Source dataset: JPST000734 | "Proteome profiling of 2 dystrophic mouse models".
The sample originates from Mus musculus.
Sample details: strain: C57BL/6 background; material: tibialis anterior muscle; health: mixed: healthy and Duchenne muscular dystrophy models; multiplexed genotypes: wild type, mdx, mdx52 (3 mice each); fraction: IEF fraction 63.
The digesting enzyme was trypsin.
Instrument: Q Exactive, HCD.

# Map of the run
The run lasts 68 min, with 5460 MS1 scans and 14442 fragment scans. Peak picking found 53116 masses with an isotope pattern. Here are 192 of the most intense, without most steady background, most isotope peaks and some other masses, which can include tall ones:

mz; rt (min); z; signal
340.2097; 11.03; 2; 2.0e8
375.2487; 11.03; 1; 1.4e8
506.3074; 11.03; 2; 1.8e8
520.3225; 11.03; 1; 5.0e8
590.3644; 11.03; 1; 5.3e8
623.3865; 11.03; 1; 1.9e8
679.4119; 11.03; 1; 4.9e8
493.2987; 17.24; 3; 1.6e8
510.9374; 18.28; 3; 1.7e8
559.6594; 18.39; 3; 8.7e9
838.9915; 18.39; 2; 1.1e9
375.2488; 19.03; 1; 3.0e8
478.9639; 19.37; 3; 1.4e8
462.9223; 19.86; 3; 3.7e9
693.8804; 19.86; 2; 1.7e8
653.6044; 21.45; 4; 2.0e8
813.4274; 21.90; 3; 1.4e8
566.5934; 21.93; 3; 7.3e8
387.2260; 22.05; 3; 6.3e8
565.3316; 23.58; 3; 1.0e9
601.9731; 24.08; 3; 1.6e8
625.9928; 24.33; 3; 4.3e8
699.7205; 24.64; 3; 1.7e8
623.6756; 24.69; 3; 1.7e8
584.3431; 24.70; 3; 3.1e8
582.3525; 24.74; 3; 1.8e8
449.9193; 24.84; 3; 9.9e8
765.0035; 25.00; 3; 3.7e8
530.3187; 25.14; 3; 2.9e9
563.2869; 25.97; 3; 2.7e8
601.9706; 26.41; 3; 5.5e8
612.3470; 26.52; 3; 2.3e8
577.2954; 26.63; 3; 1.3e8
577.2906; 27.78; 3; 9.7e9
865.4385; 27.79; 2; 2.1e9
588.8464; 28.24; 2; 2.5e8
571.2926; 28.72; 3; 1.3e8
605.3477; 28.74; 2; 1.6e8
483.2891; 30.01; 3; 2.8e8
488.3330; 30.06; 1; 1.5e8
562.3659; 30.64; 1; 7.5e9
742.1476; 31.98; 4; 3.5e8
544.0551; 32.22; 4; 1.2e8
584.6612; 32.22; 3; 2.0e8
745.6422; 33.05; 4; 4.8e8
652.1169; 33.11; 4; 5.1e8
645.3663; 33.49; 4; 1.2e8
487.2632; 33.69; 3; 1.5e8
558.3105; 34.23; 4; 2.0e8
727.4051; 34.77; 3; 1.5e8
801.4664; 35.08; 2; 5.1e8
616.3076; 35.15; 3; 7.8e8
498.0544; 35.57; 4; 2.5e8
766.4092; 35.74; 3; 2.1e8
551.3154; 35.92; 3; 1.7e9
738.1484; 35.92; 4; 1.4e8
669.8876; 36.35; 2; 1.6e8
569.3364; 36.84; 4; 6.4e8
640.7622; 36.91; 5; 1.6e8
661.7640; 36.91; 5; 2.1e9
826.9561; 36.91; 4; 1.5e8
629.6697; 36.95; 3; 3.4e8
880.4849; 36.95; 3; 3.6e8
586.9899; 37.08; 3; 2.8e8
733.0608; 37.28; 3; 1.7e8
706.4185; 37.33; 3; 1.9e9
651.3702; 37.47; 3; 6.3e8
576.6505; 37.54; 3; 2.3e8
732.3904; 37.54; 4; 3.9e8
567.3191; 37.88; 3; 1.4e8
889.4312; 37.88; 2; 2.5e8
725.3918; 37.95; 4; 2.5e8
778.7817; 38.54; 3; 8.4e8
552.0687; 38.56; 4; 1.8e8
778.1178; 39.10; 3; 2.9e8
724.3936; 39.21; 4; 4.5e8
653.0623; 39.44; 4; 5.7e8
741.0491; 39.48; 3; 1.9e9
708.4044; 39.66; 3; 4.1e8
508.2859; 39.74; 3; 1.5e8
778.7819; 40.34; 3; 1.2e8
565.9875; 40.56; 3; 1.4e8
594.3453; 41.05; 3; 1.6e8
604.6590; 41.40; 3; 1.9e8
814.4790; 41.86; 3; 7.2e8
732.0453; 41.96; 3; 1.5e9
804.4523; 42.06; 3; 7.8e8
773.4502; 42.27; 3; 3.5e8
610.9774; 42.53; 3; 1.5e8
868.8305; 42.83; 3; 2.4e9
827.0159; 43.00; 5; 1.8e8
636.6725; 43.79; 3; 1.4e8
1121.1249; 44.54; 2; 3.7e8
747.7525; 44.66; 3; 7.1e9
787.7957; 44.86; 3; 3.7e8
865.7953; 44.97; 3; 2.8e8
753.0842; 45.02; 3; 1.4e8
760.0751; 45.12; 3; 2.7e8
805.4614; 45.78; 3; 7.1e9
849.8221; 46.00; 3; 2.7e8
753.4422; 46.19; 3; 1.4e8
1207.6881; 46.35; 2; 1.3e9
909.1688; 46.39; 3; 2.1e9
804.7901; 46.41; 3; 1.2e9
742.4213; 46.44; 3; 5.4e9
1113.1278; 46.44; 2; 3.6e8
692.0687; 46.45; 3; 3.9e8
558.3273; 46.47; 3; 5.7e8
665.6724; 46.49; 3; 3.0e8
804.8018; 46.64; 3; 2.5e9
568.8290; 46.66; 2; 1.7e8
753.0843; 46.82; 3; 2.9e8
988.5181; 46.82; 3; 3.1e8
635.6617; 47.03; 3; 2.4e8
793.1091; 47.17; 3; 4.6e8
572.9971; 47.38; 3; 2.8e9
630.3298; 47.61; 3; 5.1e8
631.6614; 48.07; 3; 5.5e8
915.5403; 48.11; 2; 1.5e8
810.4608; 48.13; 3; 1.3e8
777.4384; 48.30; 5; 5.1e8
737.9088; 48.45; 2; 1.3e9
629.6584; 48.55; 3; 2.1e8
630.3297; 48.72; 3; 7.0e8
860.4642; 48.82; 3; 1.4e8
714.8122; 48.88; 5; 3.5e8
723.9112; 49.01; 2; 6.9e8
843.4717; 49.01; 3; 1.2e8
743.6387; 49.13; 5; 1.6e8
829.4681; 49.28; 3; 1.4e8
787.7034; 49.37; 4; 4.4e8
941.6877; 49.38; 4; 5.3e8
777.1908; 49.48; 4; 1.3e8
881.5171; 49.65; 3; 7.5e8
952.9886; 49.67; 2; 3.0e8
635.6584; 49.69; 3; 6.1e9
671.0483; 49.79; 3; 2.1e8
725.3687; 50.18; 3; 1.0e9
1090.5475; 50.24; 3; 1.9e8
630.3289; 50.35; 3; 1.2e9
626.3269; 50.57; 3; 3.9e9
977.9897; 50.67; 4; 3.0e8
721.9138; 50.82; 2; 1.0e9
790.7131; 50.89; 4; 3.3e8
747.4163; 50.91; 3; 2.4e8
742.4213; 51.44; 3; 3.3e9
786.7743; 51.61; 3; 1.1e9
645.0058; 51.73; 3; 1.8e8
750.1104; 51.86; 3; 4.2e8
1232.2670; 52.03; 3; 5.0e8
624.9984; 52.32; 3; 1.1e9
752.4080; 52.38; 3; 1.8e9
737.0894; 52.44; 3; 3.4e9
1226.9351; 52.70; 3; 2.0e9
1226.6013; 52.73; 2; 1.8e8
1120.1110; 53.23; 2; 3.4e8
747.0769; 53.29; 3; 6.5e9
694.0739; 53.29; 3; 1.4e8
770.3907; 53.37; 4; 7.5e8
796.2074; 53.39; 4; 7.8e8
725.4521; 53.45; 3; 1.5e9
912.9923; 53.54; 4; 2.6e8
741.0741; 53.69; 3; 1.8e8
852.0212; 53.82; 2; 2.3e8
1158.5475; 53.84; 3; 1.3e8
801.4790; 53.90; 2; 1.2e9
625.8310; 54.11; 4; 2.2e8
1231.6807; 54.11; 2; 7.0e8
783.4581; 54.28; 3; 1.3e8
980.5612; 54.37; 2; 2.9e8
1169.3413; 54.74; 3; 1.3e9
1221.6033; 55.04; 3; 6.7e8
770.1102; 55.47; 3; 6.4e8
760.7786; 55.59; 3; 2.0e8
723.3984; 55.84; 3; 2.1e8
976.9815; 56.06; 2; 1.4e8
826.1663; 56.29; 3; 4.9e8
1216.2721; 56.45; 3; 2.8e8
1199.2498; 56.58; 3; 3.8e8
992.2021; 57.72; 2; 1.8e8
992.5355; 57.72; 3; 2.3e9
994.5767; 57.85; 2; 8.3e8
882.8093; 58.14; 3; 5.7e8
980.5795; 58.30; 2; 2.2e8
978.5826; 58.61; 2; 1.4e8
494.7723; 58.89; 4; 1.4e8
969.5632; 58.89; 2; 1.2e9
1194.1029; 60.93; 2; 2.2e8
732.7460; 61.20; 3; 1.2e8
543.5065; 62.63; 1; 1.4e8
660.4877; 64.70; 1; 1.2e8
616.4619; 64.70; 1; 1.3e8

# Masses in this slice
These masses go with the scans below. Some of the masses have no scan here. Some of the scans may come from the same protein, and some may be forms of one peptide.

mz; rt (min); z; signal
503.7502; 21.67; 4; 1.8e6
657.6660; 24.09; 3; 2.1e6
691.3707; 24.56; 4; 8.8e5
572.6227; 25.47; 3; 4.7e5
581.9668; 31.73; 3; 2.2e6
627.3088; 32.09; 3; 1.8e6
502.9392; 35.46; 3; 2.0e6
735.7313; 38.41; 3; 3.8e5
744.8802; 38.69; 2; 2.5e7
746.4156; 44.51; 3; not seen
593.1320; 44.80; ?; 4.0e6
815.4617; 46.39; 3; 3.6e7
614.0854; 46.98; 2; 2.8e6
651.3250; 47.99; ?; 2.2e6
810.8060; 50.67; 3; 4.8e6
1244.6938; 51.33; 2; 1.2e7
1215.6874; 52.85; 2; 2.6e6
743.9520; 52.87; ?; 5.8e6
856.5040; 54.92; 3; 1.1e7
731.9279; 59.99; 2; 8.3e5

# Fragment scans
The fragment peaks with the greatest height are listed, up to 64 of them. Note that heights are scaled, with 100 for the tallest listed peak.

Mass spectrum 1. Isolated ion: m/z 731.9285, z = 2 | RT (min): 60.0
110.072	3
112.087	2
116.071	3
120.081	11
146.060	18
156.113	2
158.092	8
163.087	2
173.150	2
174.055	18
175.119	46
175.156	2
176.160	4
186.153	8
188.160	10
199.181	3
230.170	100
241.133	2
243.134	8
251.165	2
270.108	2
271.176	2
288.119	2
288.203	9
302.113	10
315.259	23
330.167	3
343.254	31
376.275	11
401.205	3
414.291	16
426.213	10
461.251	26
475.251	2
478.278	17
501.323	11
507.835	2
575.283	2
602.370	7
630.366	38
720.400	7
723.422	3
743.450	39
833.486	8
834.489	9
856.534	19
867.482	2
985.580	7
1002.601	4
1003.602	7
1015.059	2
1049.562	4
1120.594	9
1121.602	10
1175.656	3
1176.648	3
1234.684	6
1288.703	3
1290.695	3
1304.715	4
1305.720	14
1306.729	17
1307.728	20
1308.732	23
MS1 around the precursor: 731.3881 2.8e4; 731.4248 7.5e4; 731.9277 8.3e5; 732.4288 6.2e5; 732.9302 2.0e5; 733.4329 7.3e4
Possible peptides:
- [TMT6plex]-LASELLEW[Trp->Kynurenin]IR | very likely
Source protein: Alpha-actinin-3 (Actn3, O88990) (or a close relative)
Assigned peaks: 230.170 is cleaved tag, 175.119 is y1, 743.450 is b5, 630.366 is b4, 343.254 is b1, 461.251 is y3-NH3, 315.259 is a1, 856.534 is b6, 478.278 is y3, 414.291 is b2, 501.323 is b3, 1121.602 is y9 13C, 1120.594 is y9, 288.203 is y2, 833.486 is y6, 243.134 is internal EL, 158.092 is y1-NH3, 720.400 is y5, 985.580 is b7, 602.370 is a4, 1049.562 is y8, 1175.656 is b8, 330.167 is internal SEL, 401.205 is internal ASEL, 271.176 is y2-NH3, 288.119 is internal ASE, 112.087 is imm(R-NH3), 270.108 is internal ASE-H2O

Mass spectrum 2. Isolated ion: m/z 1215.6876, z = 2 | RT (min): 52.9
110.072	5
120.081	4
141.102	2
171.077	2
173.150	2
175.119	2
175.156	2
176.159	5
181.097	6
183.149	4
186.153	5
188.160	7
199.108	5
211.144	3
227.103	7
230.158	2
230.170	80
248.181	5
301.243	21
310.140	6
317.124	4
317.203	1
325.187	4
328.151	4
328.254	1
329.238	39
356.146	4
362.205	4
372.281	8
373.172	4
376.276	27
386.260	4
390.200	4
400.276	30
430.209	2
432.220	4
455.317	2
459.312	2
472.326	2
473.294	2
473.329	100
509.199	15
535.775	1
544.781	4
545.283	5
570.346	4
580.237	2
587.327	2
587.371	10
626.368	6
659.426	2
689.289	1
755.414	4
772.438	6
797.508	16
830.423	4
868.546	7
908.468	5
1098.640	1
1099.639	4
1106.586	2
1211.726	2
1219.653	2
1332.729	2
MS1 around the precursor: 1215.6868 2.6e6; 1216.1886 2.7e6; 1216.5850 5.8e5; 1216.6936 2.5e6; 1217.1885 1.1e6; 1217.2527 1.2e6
Possible peptides:
- [TMT6plex]-VAPEEH[Oxidation]PTLLTEAPLNPK[TMT6plex] | likely
Source protein: Actin, alpha skeletal muscle (Acta1, P68134) (or a close relative), if the peptide is right
Assigned peaks: 473.329 is y2, 230.170 is cleaved tag, 329.238 is b1, 400.276 is b2, 376.276 is y1, 301.243 is a1, 797.508 is y5, 509.199 is internal PEEH[Oxidation], 587.371 is y3, 372.281 is a2, 227.103 is internal PE, 868.546 is y6, 181.097 is internal PT-H2O, 626.368 is b4, 908.468 is b6, 110.072 is imm(H), 199.108 is internal PT, 570.346 is y3-NH3, 356.146 is internal PEE, 755.414 is b5, 325.187 is internal PLN, 183.149 is internal PL-CO, 211.144 is internal PL, 455.317 is y2-H2O, 1332.729 is b10, 1219.653 is b9, 1211.726 is y9, 1098.640 is y8

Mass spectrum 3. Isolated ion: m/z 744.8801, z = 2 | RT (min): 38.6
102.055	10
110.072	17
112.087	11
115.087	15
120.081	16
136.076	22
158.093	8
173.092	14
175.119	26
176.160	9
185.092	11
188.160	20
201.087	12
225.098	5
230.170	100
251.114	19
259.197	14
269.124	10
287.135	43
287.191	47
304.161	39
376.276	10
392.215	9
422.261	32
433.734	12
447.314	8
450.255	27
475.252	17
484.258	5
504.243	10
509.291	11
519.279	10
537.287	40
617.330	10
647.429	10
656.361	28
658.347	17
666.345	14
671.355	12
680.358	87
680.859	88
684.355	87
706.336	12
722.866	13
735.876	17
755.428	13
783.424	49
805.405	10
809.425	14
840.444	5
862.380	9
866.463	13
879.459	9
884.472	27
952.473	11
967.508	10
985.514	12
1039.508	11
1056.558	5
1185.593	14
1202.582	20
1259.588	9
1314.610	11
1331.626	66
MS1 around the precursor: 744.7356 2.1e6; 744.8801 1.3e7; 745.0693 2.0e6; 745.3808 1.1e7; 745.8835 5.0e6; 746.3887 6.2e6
Possible peptides:
- [TMT6plex]-GYSFVTTAERE | near certain
Source protein: Actin, alpha skeletal muscle (Acta1, P68134) (or a close relative)
Assigned peaks: 230.170 is cleaved tag, 684.355 is b4, 783.424 is b5, 287.191 is b1, 287.135 is y2-NH3, 537.287 is b3, 304.161 is y2, 422.261 is a2, 656.361 is a4, 884.472 is b6, 450.255 is b2, 136.076 is imm(Y), 735.876 is parent-H2O²⁺, 120.081 is imm(F), 1185.593 is b9, 666.345 is b4-H2O, 173.092 is internal TA, 259.197 is a1, 755.428 is a5, 866.463 is b6-H2O, 671.355 is b10²⁺, 201.087 is internal AE, 706.336 is y6, 985.514 is b7, 509.291 is a3, 1039.508 is y9, 952.473 is y8, 112.087 is imm(R-NH3), 504.243 is y4, 805.405 is y7, 519.279 is b3-H2O, 967.508 is b7-H2O, 102.055 is imm(E), 1056.558 is b8

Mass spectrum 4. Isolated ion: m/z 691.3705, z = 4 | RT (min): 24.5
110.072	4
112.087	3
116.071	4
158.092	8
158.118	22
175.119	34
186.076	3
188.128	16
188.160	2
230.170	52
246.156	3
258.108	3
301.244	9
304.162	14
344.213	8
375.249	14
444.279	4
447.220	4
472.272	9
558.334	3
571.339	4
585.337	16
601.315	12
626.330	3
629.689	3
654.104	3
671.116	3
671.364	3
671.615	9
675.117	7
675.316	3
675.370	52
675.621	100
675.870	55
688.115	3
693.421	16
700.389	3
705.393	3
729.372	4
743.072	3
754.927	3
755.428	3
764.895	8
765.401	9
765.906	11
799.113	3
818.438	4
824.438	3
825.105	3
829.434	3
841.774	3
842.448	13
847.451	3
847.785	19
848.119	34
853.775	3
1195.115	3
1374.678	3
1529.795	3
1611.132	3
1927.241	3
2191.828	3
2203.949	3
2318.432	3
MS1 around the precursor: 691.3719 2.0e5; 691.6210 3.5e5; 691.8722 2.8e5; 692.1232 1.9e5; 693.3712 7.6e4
Possible peptides:
- [TMT6plex]-NQEQM[Oxidation]K[TMT6plex]PLEEK[TMT6plex]QEE[Methyl]ER | likely
- [TMT6plex]-NQEQM[Oxidation]K[TMT6plex]PLEEK[TMT6plex]QEEE[Methyl]R | long shot
Localization is not certain.
Source protein: 26S proteasome regulatory subunit 4 (Psmc1, P62192), if the peptide is right
Assigned peaks (top candidate): 675.621 is parent-CH4SO⁴⁺ 13C, 675.870 is parent-CH4SO⁴⁺ 13C2, 675.370 is parent-CH4SO⁴⁺, 230.170 is cleaved tag, 175.119 is y1, 304.162 is y2, 842.448 is b10-H2O²⁺, 601.315 is b3, 765.906 is y10²⁺ 13C, 472.272 is b2, 765.401 is y10²⁺, 158.092 is y1-NH3, 344.213 is b1, 729.372 is b4, 444.279 is a2, 447.220 is y3, 1529.795 is y10, 112.087 is imm(R-NH3), 629.689 is y11³⁺

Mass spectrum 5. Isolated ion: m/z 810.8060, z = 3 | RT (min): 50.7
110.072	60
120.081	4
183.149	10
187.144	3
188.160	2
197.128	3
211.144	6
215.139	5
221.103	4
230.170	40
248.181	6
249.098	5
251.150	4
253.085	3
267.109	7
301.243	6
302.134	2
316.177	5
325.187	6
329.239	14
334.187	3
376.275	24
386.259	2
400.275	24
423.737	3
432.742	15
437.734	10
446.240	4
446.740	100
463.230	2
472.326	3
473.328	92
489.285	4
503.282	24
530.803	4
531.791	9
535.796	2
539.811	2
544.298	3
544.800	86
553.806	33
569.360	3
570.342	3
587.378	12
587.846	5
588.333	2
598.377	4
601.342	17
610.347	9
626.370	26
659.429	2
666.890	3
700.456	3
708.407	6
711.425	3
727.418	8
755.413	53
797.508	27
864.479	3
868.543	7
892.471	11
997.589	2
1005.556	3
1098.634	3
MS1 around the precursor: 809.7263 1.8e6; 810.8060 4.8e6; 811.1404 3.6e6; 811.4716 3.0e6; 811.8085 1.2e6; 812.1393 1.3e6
Possible peptides:
- [TMT6plex]-VALEEHPTLLTEAPLNPK[TMT6plex] | near certain
Source protein: a variant or close relative of Actin, alpha skeletal muscle (Acta1, P68134)
Assigned peaks: 473.328 is y2, 544.800 is b8-H2O²⁺, 110.072 is imm(H), 230.170 is cleaved tag, 553.806 is b8²⁺, 797.508 is y5, 376.275 is y1, 400.275 is b2, 503.282 is b7²⁺, 601.342 is b9-H2O²⁺, 329.239 is b1, 183.149 is internal PL-CO, 610.347 is b9²⁺, 868.543 is y6, 267.109 is internal EH, 325.187 is internal PLN, 301.243 is a1, 708.407 is b11-H2O²⁺, 211.144 is internal PL, 249.098 is internal EH-H2O, 215.139 is internal TL, 1005.556 is b7, 569.360 is y3-H2O, 666.890 is b10²⁺, 197.128 is internal TL-H2O, 700.456 is y4, 187.144 is internal TL-CO, 1098.634 is y8, 570.342 is y3-NH3, 997.589 is y7, 302.134 is internal TEA

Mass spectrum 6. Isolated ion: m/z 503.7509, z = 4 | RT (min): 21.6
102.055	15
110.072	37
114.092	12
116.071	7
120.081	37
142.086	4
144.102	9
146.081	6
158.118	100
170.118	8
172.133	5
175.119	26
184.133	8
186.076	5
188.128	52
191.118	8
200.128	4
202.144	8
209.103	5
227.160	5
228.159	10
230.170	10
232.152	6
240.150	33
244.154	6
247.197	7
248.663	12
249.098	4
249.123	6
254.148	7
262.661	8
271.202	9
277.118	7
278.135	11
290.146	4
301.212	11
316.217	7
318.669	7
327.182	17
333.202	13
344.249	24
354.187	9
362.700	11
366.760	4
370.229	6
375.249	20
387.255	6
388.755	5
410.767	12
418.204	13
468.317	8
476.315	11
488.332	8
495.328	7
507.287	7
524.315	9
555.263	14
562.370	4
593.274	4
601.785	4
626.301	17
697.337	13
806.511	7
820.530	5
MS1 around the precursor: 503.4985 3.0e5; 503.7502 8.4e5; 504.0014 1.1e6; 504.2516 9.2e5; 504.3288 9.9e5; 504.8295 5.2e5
Possible peptides:
- [TMT6plex]-R[Deamidated]HEAFESDLAAHQDR | very likely
Source protein: Alpha-actinin-3 (Actn3, O88990)
Assigned peaks: 110.072 is imm(H), 120.081 is imm(F), 175.119 is y1, 327.182 is b3²⁺, 626.301 is y5, 102.055 is imm(E), 555.263 is y4, 418.204 is y3, 697.337 is y6, 362.700 is b4²⁺, 278.135 is y4²⁺, 230.170 is cleaved tag, 524.315 is b2, 354.187 is b4-NH3²⁺, 262.661 is b2²⁺, 507.287 is b2-NH3, 254.148 is b2-NH3²⁺, 318.669 is b3-NH3²⁺, 387.255 is b1, 601.785 is b8²⁺, 593.274 is b8-NH3²⁺, 290.146 is y2

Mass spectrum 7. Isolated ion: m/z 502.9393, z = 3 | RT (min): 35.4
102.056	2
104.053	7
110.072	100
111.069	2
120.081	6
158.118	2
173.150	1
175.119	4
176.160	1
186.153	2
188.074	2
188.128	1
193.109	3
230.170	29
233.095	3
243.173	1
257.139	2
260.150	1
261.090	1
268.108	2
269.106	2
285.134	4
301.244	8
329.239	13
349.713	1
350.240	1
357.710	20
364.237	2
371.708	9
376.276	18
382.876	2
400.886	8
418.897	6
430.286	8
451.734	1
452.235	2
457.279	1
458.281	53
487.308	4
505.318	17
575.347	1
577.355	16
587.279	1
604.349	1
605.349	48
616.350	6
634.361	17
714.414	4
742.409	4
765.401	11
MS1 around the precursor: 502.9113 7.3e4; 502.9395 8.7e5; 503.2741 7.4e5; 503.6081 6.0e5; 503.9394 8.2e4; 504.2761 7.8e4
Possible peptides:
- [TMT6plex]-VEFHMEEK[TMT6plex] | near certain
Source protein: C2 domain-containing protein 2 (C2cd2, E9Q3C1)
Assigned peaks: 110.072 is imm(H), 458.281 is b2, 605.349 is b3, 230.170 is cleaved tag, 376.276 is y1, 505.318 is y2, 634.361 is y3, 577.355 is a3, 329.239 is b1, 765.401 is y4, 371.708 is b4²⁺, 301.244 is a1, 430.286 is a2, 104.053 is imm(M), 616.350 is y3-H2O, 120.081 is imm(F), 742.409 is b4, 714.414 is a4, 285.134 is internal FH, 487.308 is y2-H2O, 233.095 is internal ME-CO, 269.106 is internal HM, 257.139 is internal FH-CO, 102.056 is imm(E), 261.090 is internal ME, 451.734 is y5²⁺

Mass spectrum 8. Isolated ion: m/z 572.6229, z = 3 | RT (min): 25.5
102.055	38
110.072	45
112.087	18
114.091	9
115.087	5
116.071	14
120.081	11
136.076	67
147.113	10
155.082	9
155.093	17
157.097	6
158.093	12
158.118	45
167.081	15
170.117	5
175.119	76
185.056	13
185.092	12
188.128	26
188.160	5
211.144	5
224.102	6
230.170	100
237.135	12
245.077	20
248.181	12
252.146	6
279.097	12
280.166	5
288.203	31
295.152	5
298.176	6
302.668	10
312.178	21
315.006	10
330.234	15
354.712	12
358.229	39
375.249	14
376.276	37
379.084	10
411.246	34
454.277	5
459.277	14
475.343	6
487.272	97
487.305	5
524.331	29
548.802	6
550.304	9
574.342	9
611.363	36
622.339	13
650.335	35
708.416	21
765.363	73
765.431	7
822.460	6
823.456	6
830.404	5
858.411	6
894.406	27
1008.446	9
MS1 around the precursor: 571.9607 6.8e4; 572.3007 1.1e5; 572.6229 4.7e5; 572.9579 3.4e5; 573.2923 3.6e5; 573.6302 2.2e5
Possible peptides:
- [TMT6plex]-QEYDEGGPSIVHR | near certain
Source protein: a variant or close relative of Actin, alpha skeletal muscle (Acta1, P68134)
Assigned peaks: 230.170 is cleaved tag, 487.272 is b2, 175.119 is y1, 765.363 is b4, 136.076 is imm(Y), 110.072 is imm(H), 358.229 is b1, 102.055 is imm(E), 611.363 is y5, 650.335 is b3, 411.246 is y3, 524.331 is y4, 894.406 is b5, 312.178 is y2, 708.416 is y6, 245.077 is internal DE, 112.087 is imm(R-NH3), 330.234 is a1, 167.081 is internal PS-H2O, 459.277 is a2, 622.339 is a3, 158.093 is y1-NH3, 354.712 is y6²⁺, 185.092 is internal PS, 279.097 is internal YD, 237.135 is internal VH, 1008.446 is b7, 155.082 is internal GP, 765.431 is y7, 298.176 is internal PSI, 823.456 is y8 13C, 157.097 is internal PS-CO, 822.460 is y8, 295.152 is y2-NH3, 280.166 is internal PSI-H2O

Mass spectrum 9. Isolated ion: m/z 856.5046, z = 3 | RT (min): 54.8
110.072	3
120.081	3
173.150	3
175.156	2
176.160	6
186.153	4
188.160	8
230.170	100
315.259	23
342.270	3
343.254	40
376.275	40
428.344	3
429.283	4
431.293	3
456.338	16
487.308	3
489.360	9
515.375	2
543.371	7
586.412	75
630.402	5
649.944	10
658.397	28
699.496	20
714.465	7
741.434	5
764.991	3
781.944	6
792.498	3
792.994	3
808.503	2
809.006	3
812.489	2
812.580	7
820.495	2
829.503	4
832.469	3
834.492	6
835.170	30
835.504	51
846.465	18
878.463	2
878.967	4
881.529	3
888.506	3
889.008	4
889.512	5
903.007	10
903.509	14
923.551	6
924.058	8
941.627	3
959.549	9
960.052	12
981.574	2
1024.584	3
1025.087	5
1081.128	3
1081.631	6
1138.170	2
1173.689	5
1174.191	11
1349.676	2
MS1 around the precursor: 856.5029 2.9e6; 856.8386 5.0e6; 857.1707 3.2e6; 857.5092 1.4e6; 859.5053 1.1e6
Possible peptides:
- [TMT6plex]-ILSDM[Oxidation]FSTEK[TMT6plex]EILPLK[TMT6plex] | near certain
Source protein: Carboxylesterase 1C (Ces1c, P23953)
Assigned peaks: 230.170 is cleaved tag, 586.412 is y3, 835.504 is parent-CH4SO³⁺ 13C, 376.275 is y1, 343.254 is b1, 835.170 is parent-CH4SO³⁺, 658.397 is b4, 315.259 is a1, 699.496 is y4, 456.338 is b2, 649.944 is y7²⁺, 489.360 is y2, 543.371 is b3, 812.580 is y5, 714.465 is y8²⁺, 741.434 is b5-CH4SO, 630.402 is a4, 878.967 is b11²⁺ 13C, 941.627 is y6, 764.991 is y9²⁺, 487.308 is internal EK[TMT6plex], 809.006 is y10²⁺ 13C, 428.344 is a2, 888.506 is b6-CH4SO, 120.081 is imm(F), 878.463 is b11²⁺, 808.503 is y10²⁺, 515.375 is a3

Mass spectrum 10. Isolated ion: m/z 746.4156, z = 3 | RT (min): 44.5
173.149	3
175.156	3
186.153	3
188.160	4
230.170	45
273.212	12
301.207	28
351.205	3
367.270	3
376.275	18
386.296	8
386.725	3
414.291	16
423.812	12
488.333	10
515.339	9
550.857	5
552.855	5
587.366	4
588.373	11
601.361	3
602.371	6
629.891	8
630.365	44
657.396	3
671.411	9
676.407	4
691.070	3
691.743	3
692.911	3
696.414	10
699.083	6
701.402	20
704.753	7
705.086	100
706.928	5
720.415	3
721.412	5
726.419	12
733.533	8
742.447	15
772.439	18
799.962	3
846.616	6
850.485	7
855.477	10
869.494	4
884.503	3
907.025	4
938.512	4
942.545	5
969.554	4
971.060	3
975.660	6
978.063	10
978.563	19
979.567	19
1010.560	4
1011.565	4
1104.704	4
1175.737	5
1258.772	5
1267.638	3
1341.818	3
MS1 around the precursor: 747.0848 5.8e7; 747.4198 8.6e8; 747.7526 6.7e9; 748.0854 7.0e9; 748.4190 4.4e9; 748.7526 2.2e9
Possible peptides:
- [TMT6plex]-REC[Carbamidomethyl]EQEAEEK[TMT6plex]LK[TMT6plex] picked at isotope +1 | toss-up
Source protein: Golgin subfamily A member 4 (Golga4, Q91VW5), if the peptide is right
Assigned peaks: 230.170 is cleaved tag, 376.275 is y1, 772.439 is y9-H2O²⁺, 423.812 is y3²⁺, 588.373 is y6²⁺, 488.333 is y4²⁺, 846.616 is y3, 975.660 is y4, 552.855 is y5²⁺, 1175.737 is y6, 1104.704 is y5

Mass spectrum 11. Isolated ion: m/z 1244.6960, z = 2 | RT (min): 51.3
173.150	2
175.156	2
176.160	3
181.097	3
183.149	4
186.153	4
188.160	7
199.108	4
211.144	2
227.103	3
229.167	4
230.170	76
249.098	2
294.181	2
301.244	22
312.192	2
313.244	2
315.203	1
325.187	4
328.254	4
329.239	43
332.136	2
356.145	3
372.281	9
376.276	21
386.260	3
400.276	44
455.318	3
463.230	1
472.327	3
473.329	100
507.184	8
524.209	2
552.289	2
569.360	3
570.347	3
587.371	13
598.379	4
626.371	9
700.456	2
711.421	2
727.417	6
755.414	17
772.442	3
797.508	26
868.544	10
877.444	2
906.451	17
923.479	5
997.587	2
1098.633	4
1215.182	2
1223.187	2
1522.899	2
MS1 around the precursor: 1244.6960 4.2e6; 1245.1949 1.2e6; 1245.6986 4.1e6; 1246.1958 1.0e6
Possible peptides: no reliable match

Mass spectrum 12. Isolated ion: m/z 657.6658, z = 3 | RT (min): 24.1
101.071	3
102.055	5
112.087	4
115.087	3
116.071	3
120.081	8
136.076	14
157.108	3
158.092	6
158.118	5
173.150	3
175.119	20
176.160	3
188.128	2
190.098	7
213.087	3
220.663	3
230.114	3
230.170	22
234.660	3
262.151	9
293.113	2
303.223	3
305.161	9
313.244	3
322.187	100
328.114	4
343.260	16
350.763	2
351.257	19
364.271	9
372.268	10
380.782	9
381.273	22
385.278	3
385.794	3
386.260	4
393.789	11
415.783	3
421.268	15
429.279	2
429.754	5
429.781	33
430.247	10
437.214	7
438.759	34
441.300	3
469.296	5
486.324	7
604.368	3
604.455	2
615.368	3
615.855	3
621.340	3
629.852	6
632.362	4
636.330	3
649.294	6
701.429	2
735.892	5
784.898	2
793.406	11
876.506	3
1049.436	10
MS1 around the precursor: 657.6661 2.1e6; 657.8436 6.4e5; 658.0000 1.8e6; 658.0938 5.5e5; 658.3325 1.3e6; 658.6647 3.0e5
Possible peptides:
- [TMT6plex]-K[TMT6plex]RN[Deamidated]GMM[Oxidation]EPDDFR | toss-up
- [TMT6plex]-K[TMT6plex]RN[Deamidated]GM[Oxidation]MEPDDFR | long shot
Localization is not certain.
Source protein: Alpha-actinin-3 (Actn3, O88990)
Assigned peaks (top candidate): 322.187 is y2, 429.781 is b3²⁺, 230.170 is cleaved tag, 175.119 is y1, 421.268 is b3-NH3²⁺, 1049.436 is y9-CH4SO, 372.268 is b2²⁺, 305.161 is y2-NH3, 120.081 is imm(F), 437.214 is y3, 158.092 is y1-NH3, 649.294 is y5, 102.055 is imm(E), 328.114 is internal PDD, 112.087 is imm(R-NH3), 636.330 is parent-CH4SO³⁺, 157.108 is y1-H2O

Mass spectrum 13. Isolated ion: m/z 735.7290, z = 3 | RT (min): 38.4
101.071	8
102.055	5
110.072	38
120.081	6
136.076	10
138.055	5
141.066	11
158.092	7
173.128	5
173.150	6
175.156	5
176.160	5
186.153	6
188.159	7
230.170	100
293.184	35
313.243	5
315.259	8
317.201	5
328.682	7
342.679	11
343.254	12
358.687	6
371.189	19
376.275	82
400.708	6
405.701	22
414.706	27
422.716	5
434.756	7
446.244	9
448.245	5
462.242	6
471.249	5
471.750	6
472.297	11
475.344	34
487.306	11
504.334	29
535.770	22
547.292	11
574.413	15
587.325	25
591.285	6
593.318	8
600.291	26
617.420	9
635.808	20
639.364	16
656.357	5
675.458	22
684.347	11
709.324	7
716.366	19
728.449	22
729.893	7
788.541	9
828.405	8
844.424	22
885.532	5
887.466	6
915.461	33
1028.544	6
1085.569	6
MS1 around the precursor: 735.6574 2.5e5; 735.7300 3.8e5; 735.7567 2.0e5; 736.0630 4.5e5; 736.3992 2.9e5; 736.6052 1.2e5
Possible peptides:
- [TMT6plex]-SETHGSLEEAM[Oxidation]LTVVK[TMT6plex] | very likely
Source protein: Annexin A8 (Anxa8, O35640)
Assigned peaks: 230.170 is cleaved tag, 376.275 is y1, 110.072 is imm(H), 475.344 is y2, 915.461 is b15²⁺, 414.706 is b6²⁺, 600.291 is b9²⁺, 535.770 is b8²⁺, 405.701 is b6-H2O²⁺, 675.458 is y4, 635.808 is b10²⁺, 371.189 is b5²⁺, 574.413 is y3, 342.679 is b4²⁺, 684.347 is b4, 547.292 is b3, 446.244 is b2, 788.541 is y5, 828.405 is b6, 709.324 is b11²⁺, 591.285 is b9-H2O²⁺, 462.242 is b7-H2O²⁺, 471.750 is b7²⁺ 13C, 656.357 is a4, 471.249 is b7²⁺, 102.055 is imm(E), 317.201 is b1

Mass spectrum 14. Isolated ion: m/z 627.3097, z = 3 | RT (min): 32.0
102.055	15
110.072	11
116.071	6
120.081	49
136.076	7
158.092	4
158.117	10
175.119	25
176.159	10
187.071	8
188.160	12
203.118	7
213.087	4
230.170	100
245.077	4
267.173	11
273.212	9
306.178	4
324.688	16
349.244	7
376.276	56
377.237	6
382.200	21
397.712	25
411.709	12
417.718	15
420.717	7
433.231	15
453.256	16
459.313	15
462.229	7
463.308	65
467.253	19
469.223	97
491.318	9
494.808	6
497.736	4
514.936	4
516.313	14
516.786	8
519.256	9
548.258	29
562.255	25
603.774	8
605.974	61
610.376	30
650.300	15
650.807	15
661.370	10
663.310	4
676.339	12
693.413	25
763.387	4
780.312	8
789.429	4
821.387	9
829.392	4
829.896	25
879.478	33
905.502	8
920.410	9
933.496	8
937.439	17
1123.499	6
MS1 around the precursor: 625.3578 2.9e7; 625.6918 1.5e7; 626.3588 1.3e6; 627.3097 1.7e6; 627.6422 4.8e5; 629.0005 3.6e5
Possible peptides:
- [TMT6plex]-FRC[Carbamidomethyl]EDGEM[Oxidation]FSK[TMT6plex] | near certain
Source protein: CCN family member 1 (Ccn1, P18406)
Assigned peaks: 230.170 is cleaved tag, 469.223 is b5²⁺, 463.308 is y2, 605.974 is parent-CH4SO³⁺, 376.276 is y1, 120.081 is imm(F), 879.478 is y6-CH4SO, 610.376 is y3, 562.255 is b7²⁺, 693.413 is y4-CH4SO, 937.439 is b5, 102.055 is imm(E), 516.313 is b2-NH3, 411.709 is b4²⁺, 676.339 is b3-NH3, 267.173 is b2²⁺, 920.410 is b5-NH3, 349.244 is a1, 377.237 is b1, 1123.499 is b7, 497.736 is b6²⁺

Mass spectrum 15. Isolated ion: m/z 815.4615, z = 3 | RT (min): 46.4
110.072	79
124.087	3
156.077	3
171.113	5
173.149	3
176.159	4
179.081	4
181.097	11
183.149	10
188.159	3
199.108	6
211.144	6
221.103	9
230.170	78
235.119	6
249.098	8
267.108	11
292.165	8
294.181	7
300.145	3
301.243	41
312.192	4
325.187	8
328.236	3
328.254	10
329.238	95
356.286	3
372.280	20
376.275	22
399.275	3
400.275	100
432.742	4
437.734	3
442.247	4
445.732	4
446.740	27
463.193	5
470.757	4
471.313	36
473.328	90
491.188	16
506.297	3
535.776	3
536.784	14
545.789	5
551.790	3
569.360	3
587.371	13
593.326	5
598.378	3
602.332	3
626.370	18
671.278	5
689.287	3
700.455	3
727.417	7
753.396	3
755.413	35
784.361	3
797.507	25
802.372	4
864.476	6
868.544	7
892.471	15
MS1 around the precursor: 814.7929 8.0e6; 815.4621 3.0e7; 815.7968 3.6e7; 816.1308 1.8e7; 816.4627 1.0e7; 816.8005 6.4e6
Possible peptides:
- [TMT6plex]-VAPEEHPMLLTEAPLNPK[TMT6plex] | near certain
Source protein: a variant or close relative of Actin, alpha skeletal muscle (Acta1, P68134)
Assigned peaks: 400.275 is b2, 329.238 is b1, 473.328 is y2, 110.072 is imm(H), 230.170 is cleaved tag, 301.243 is a1, 755.413 is b5, 446.740 is b6²⁺, 797.507 is y5, 376.275 is y1, 372.280 is a2, 626.370 is b4, 892.471 is b6, 587.371 is y3, 267.108 is internal EH, 183.149 is internal PL-CO, 249.098 is internal EH-H2O, 325.187 is internal PLN, 727.417 is a5, 868.544 is y6, 211.144 is internal PL, 235.119 is internal HP, 864.476 is a6, 700.455 is y4, 598.378 is a4, 437.734 is b6-H2O²⁺, 569.360 is y3-H2O

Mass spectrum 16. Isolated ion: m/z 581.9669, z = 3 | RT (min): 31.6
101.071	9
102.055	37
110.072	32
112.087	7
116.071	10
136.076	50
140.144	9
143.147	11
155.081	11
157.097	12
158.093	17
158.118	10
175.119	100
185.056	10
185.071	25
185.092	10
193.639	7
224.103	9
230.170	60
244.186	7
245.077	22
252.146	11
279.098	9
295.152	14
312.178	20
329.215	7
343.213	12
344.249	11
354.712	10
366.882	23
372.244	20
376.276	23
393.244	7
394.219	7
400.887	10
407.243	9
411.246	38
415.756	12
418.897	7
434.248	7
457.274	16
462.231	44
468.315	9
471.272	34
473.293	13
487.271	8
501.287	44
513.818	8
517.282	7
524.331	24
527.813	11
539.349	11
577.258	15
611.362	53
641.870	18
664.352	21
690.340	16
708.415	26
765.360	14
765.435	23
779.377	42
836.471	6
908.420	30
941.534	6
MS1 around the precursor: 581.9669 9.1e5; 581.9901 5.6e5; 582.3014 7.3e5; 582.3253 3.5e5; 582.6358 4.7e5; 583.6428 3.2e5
Possible peptides:
- [TMT6plex]-QE[Methyl]YDEAGPSIVHR | toss-up
Source protein: Actin, alpha skeletal muscle (Acta1, P68134) (or a close relative), if the peptide is right
Assigned peaks: 175.119 is y1, 230.170 is cleaved tag, 611.362 is y5, 136.076 is imm(Y), 501.287 is b2, 779.377 is b4, 411.246 is y3, 102.055 is imm(E), 110.072 is imm(H), 908.420 is b5, 708.415 is y6, 524.331 is y4, 765.435 is y7, 245.077 is internal DE, 664.352 is b3, 312.178 is y2, 158.093 is y1-NH3, 295.152 is y2-NH3, 473.293 is a2, 157.097 is internal PS-CO, 155.081 is internal GP, 354.712 is y6²⁺, 185.092 is internal PS, 101.071 is imm(Q), 279.098 is internal YD, 112.087 is imm(R-NH3), 394.219 is y3-NH3, 836.471 is y8

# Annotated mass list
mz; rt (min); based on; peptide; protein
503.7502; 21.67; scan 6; [TMT6plex]-R[Deamidated]HEAFESDLAAHQDR; Actn3
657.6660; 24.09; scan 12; [TMT6plex]-K[TMT6plex]RN[Deamidated]GMM[Oxidation]EPDDFR (site uncertain); Actn3
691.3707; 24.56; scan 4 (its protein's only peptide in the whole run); [TMT6plex]-NQEQM[Oxidation]K[TMT6plex]PLEEK[TMT6plex]QEE[Methyl]ER (uncertain); Psmc1, if the peptide is right (rests on one peptide)
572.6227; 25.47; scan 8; [TMT6plex]-QEYDEGGPSIVHR; a variant or close relative of Acta1
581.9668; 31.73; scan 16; [TMT6plex]-QE[Methyl]YDEAGPSIVHR (only a guess); Acta1 (or a close relative), if the peptide is right
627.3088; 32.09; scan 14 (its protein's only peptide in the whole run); [TMT6plex]-FRC[Carbamidomethyl]EDGEM[Oxidation]FSK[TMT6plex]; Ccn1 (rests on one peptide)
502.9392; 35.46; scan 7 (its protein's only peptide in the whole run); [TMT6plex]-VEFHMEEK[TMT6plex]; C2cd2 (rests on one peptide)
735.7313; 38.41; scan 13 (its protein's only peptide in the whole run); [TMT6plex]-SETHGSLEEAM[Oxidation]LTVVK[TMT6plex]; Anxa8 (rests on one peptide)
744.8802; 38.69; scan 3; [TMT6plex]-GYSFVTTAERE; Acta1 (or a close relative)
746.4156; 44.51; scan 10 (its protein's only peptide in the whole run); [TMT6plex]-REC[Carbamidomethyl]EQEAEEK[TMT6plex]LK[TMT6plex] picked at isotope +1 (uncertain); Golga4, if the peptide is right (rests on one peptide)
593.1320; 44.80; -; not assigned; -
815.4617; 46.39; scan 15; [TMT6plex]-VAPEEHPMLLTEAPLNPK[TMT6plex]; a variant or close relative of Acta1
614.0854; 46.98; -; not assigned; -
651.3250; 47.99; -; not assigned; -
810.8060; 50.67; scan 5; [TMT6plex]-VALEEHPTLLTEAPLNPK[TMT6plex]; a variant or close relative of Acta1
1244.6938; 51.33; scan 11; not assigned; -
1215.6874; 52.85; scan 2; [TMT6plex]-VAPEEH[Oxidation]PTLLTEAPLNPK[TMT6plex] (uncertain); Acta1 (or a close relative), if the peptide is right
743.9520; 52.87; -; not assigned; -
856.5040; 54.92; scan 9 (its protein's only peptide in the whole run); [TMT6plex]-ILSDM[Oxidation]FSTEK[TMT6plex]EILPLK[TMT6plex]; Ces1c (rests on one peptide)
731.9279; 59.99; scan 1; [TMT6plex]-LASELLEW[Trp->Kynurenin]IR; Actn3 (or a close relative)

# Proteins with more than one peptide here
- Scans 1, 6 and 12: 3 peptides of Alpha-actinin-3 (Actn3, O88990). These scans cover residues 295-304, 449-463 and 774-785 of its 900 residues. 1 of the peptides could also come from a close relative.
- Scans 3, 5, 8 and 15: 4 peptides of Actin, alpha skeletal muscle (Acta1, P68134) or of its close relatives. Scans 2 and 16 may belong here too.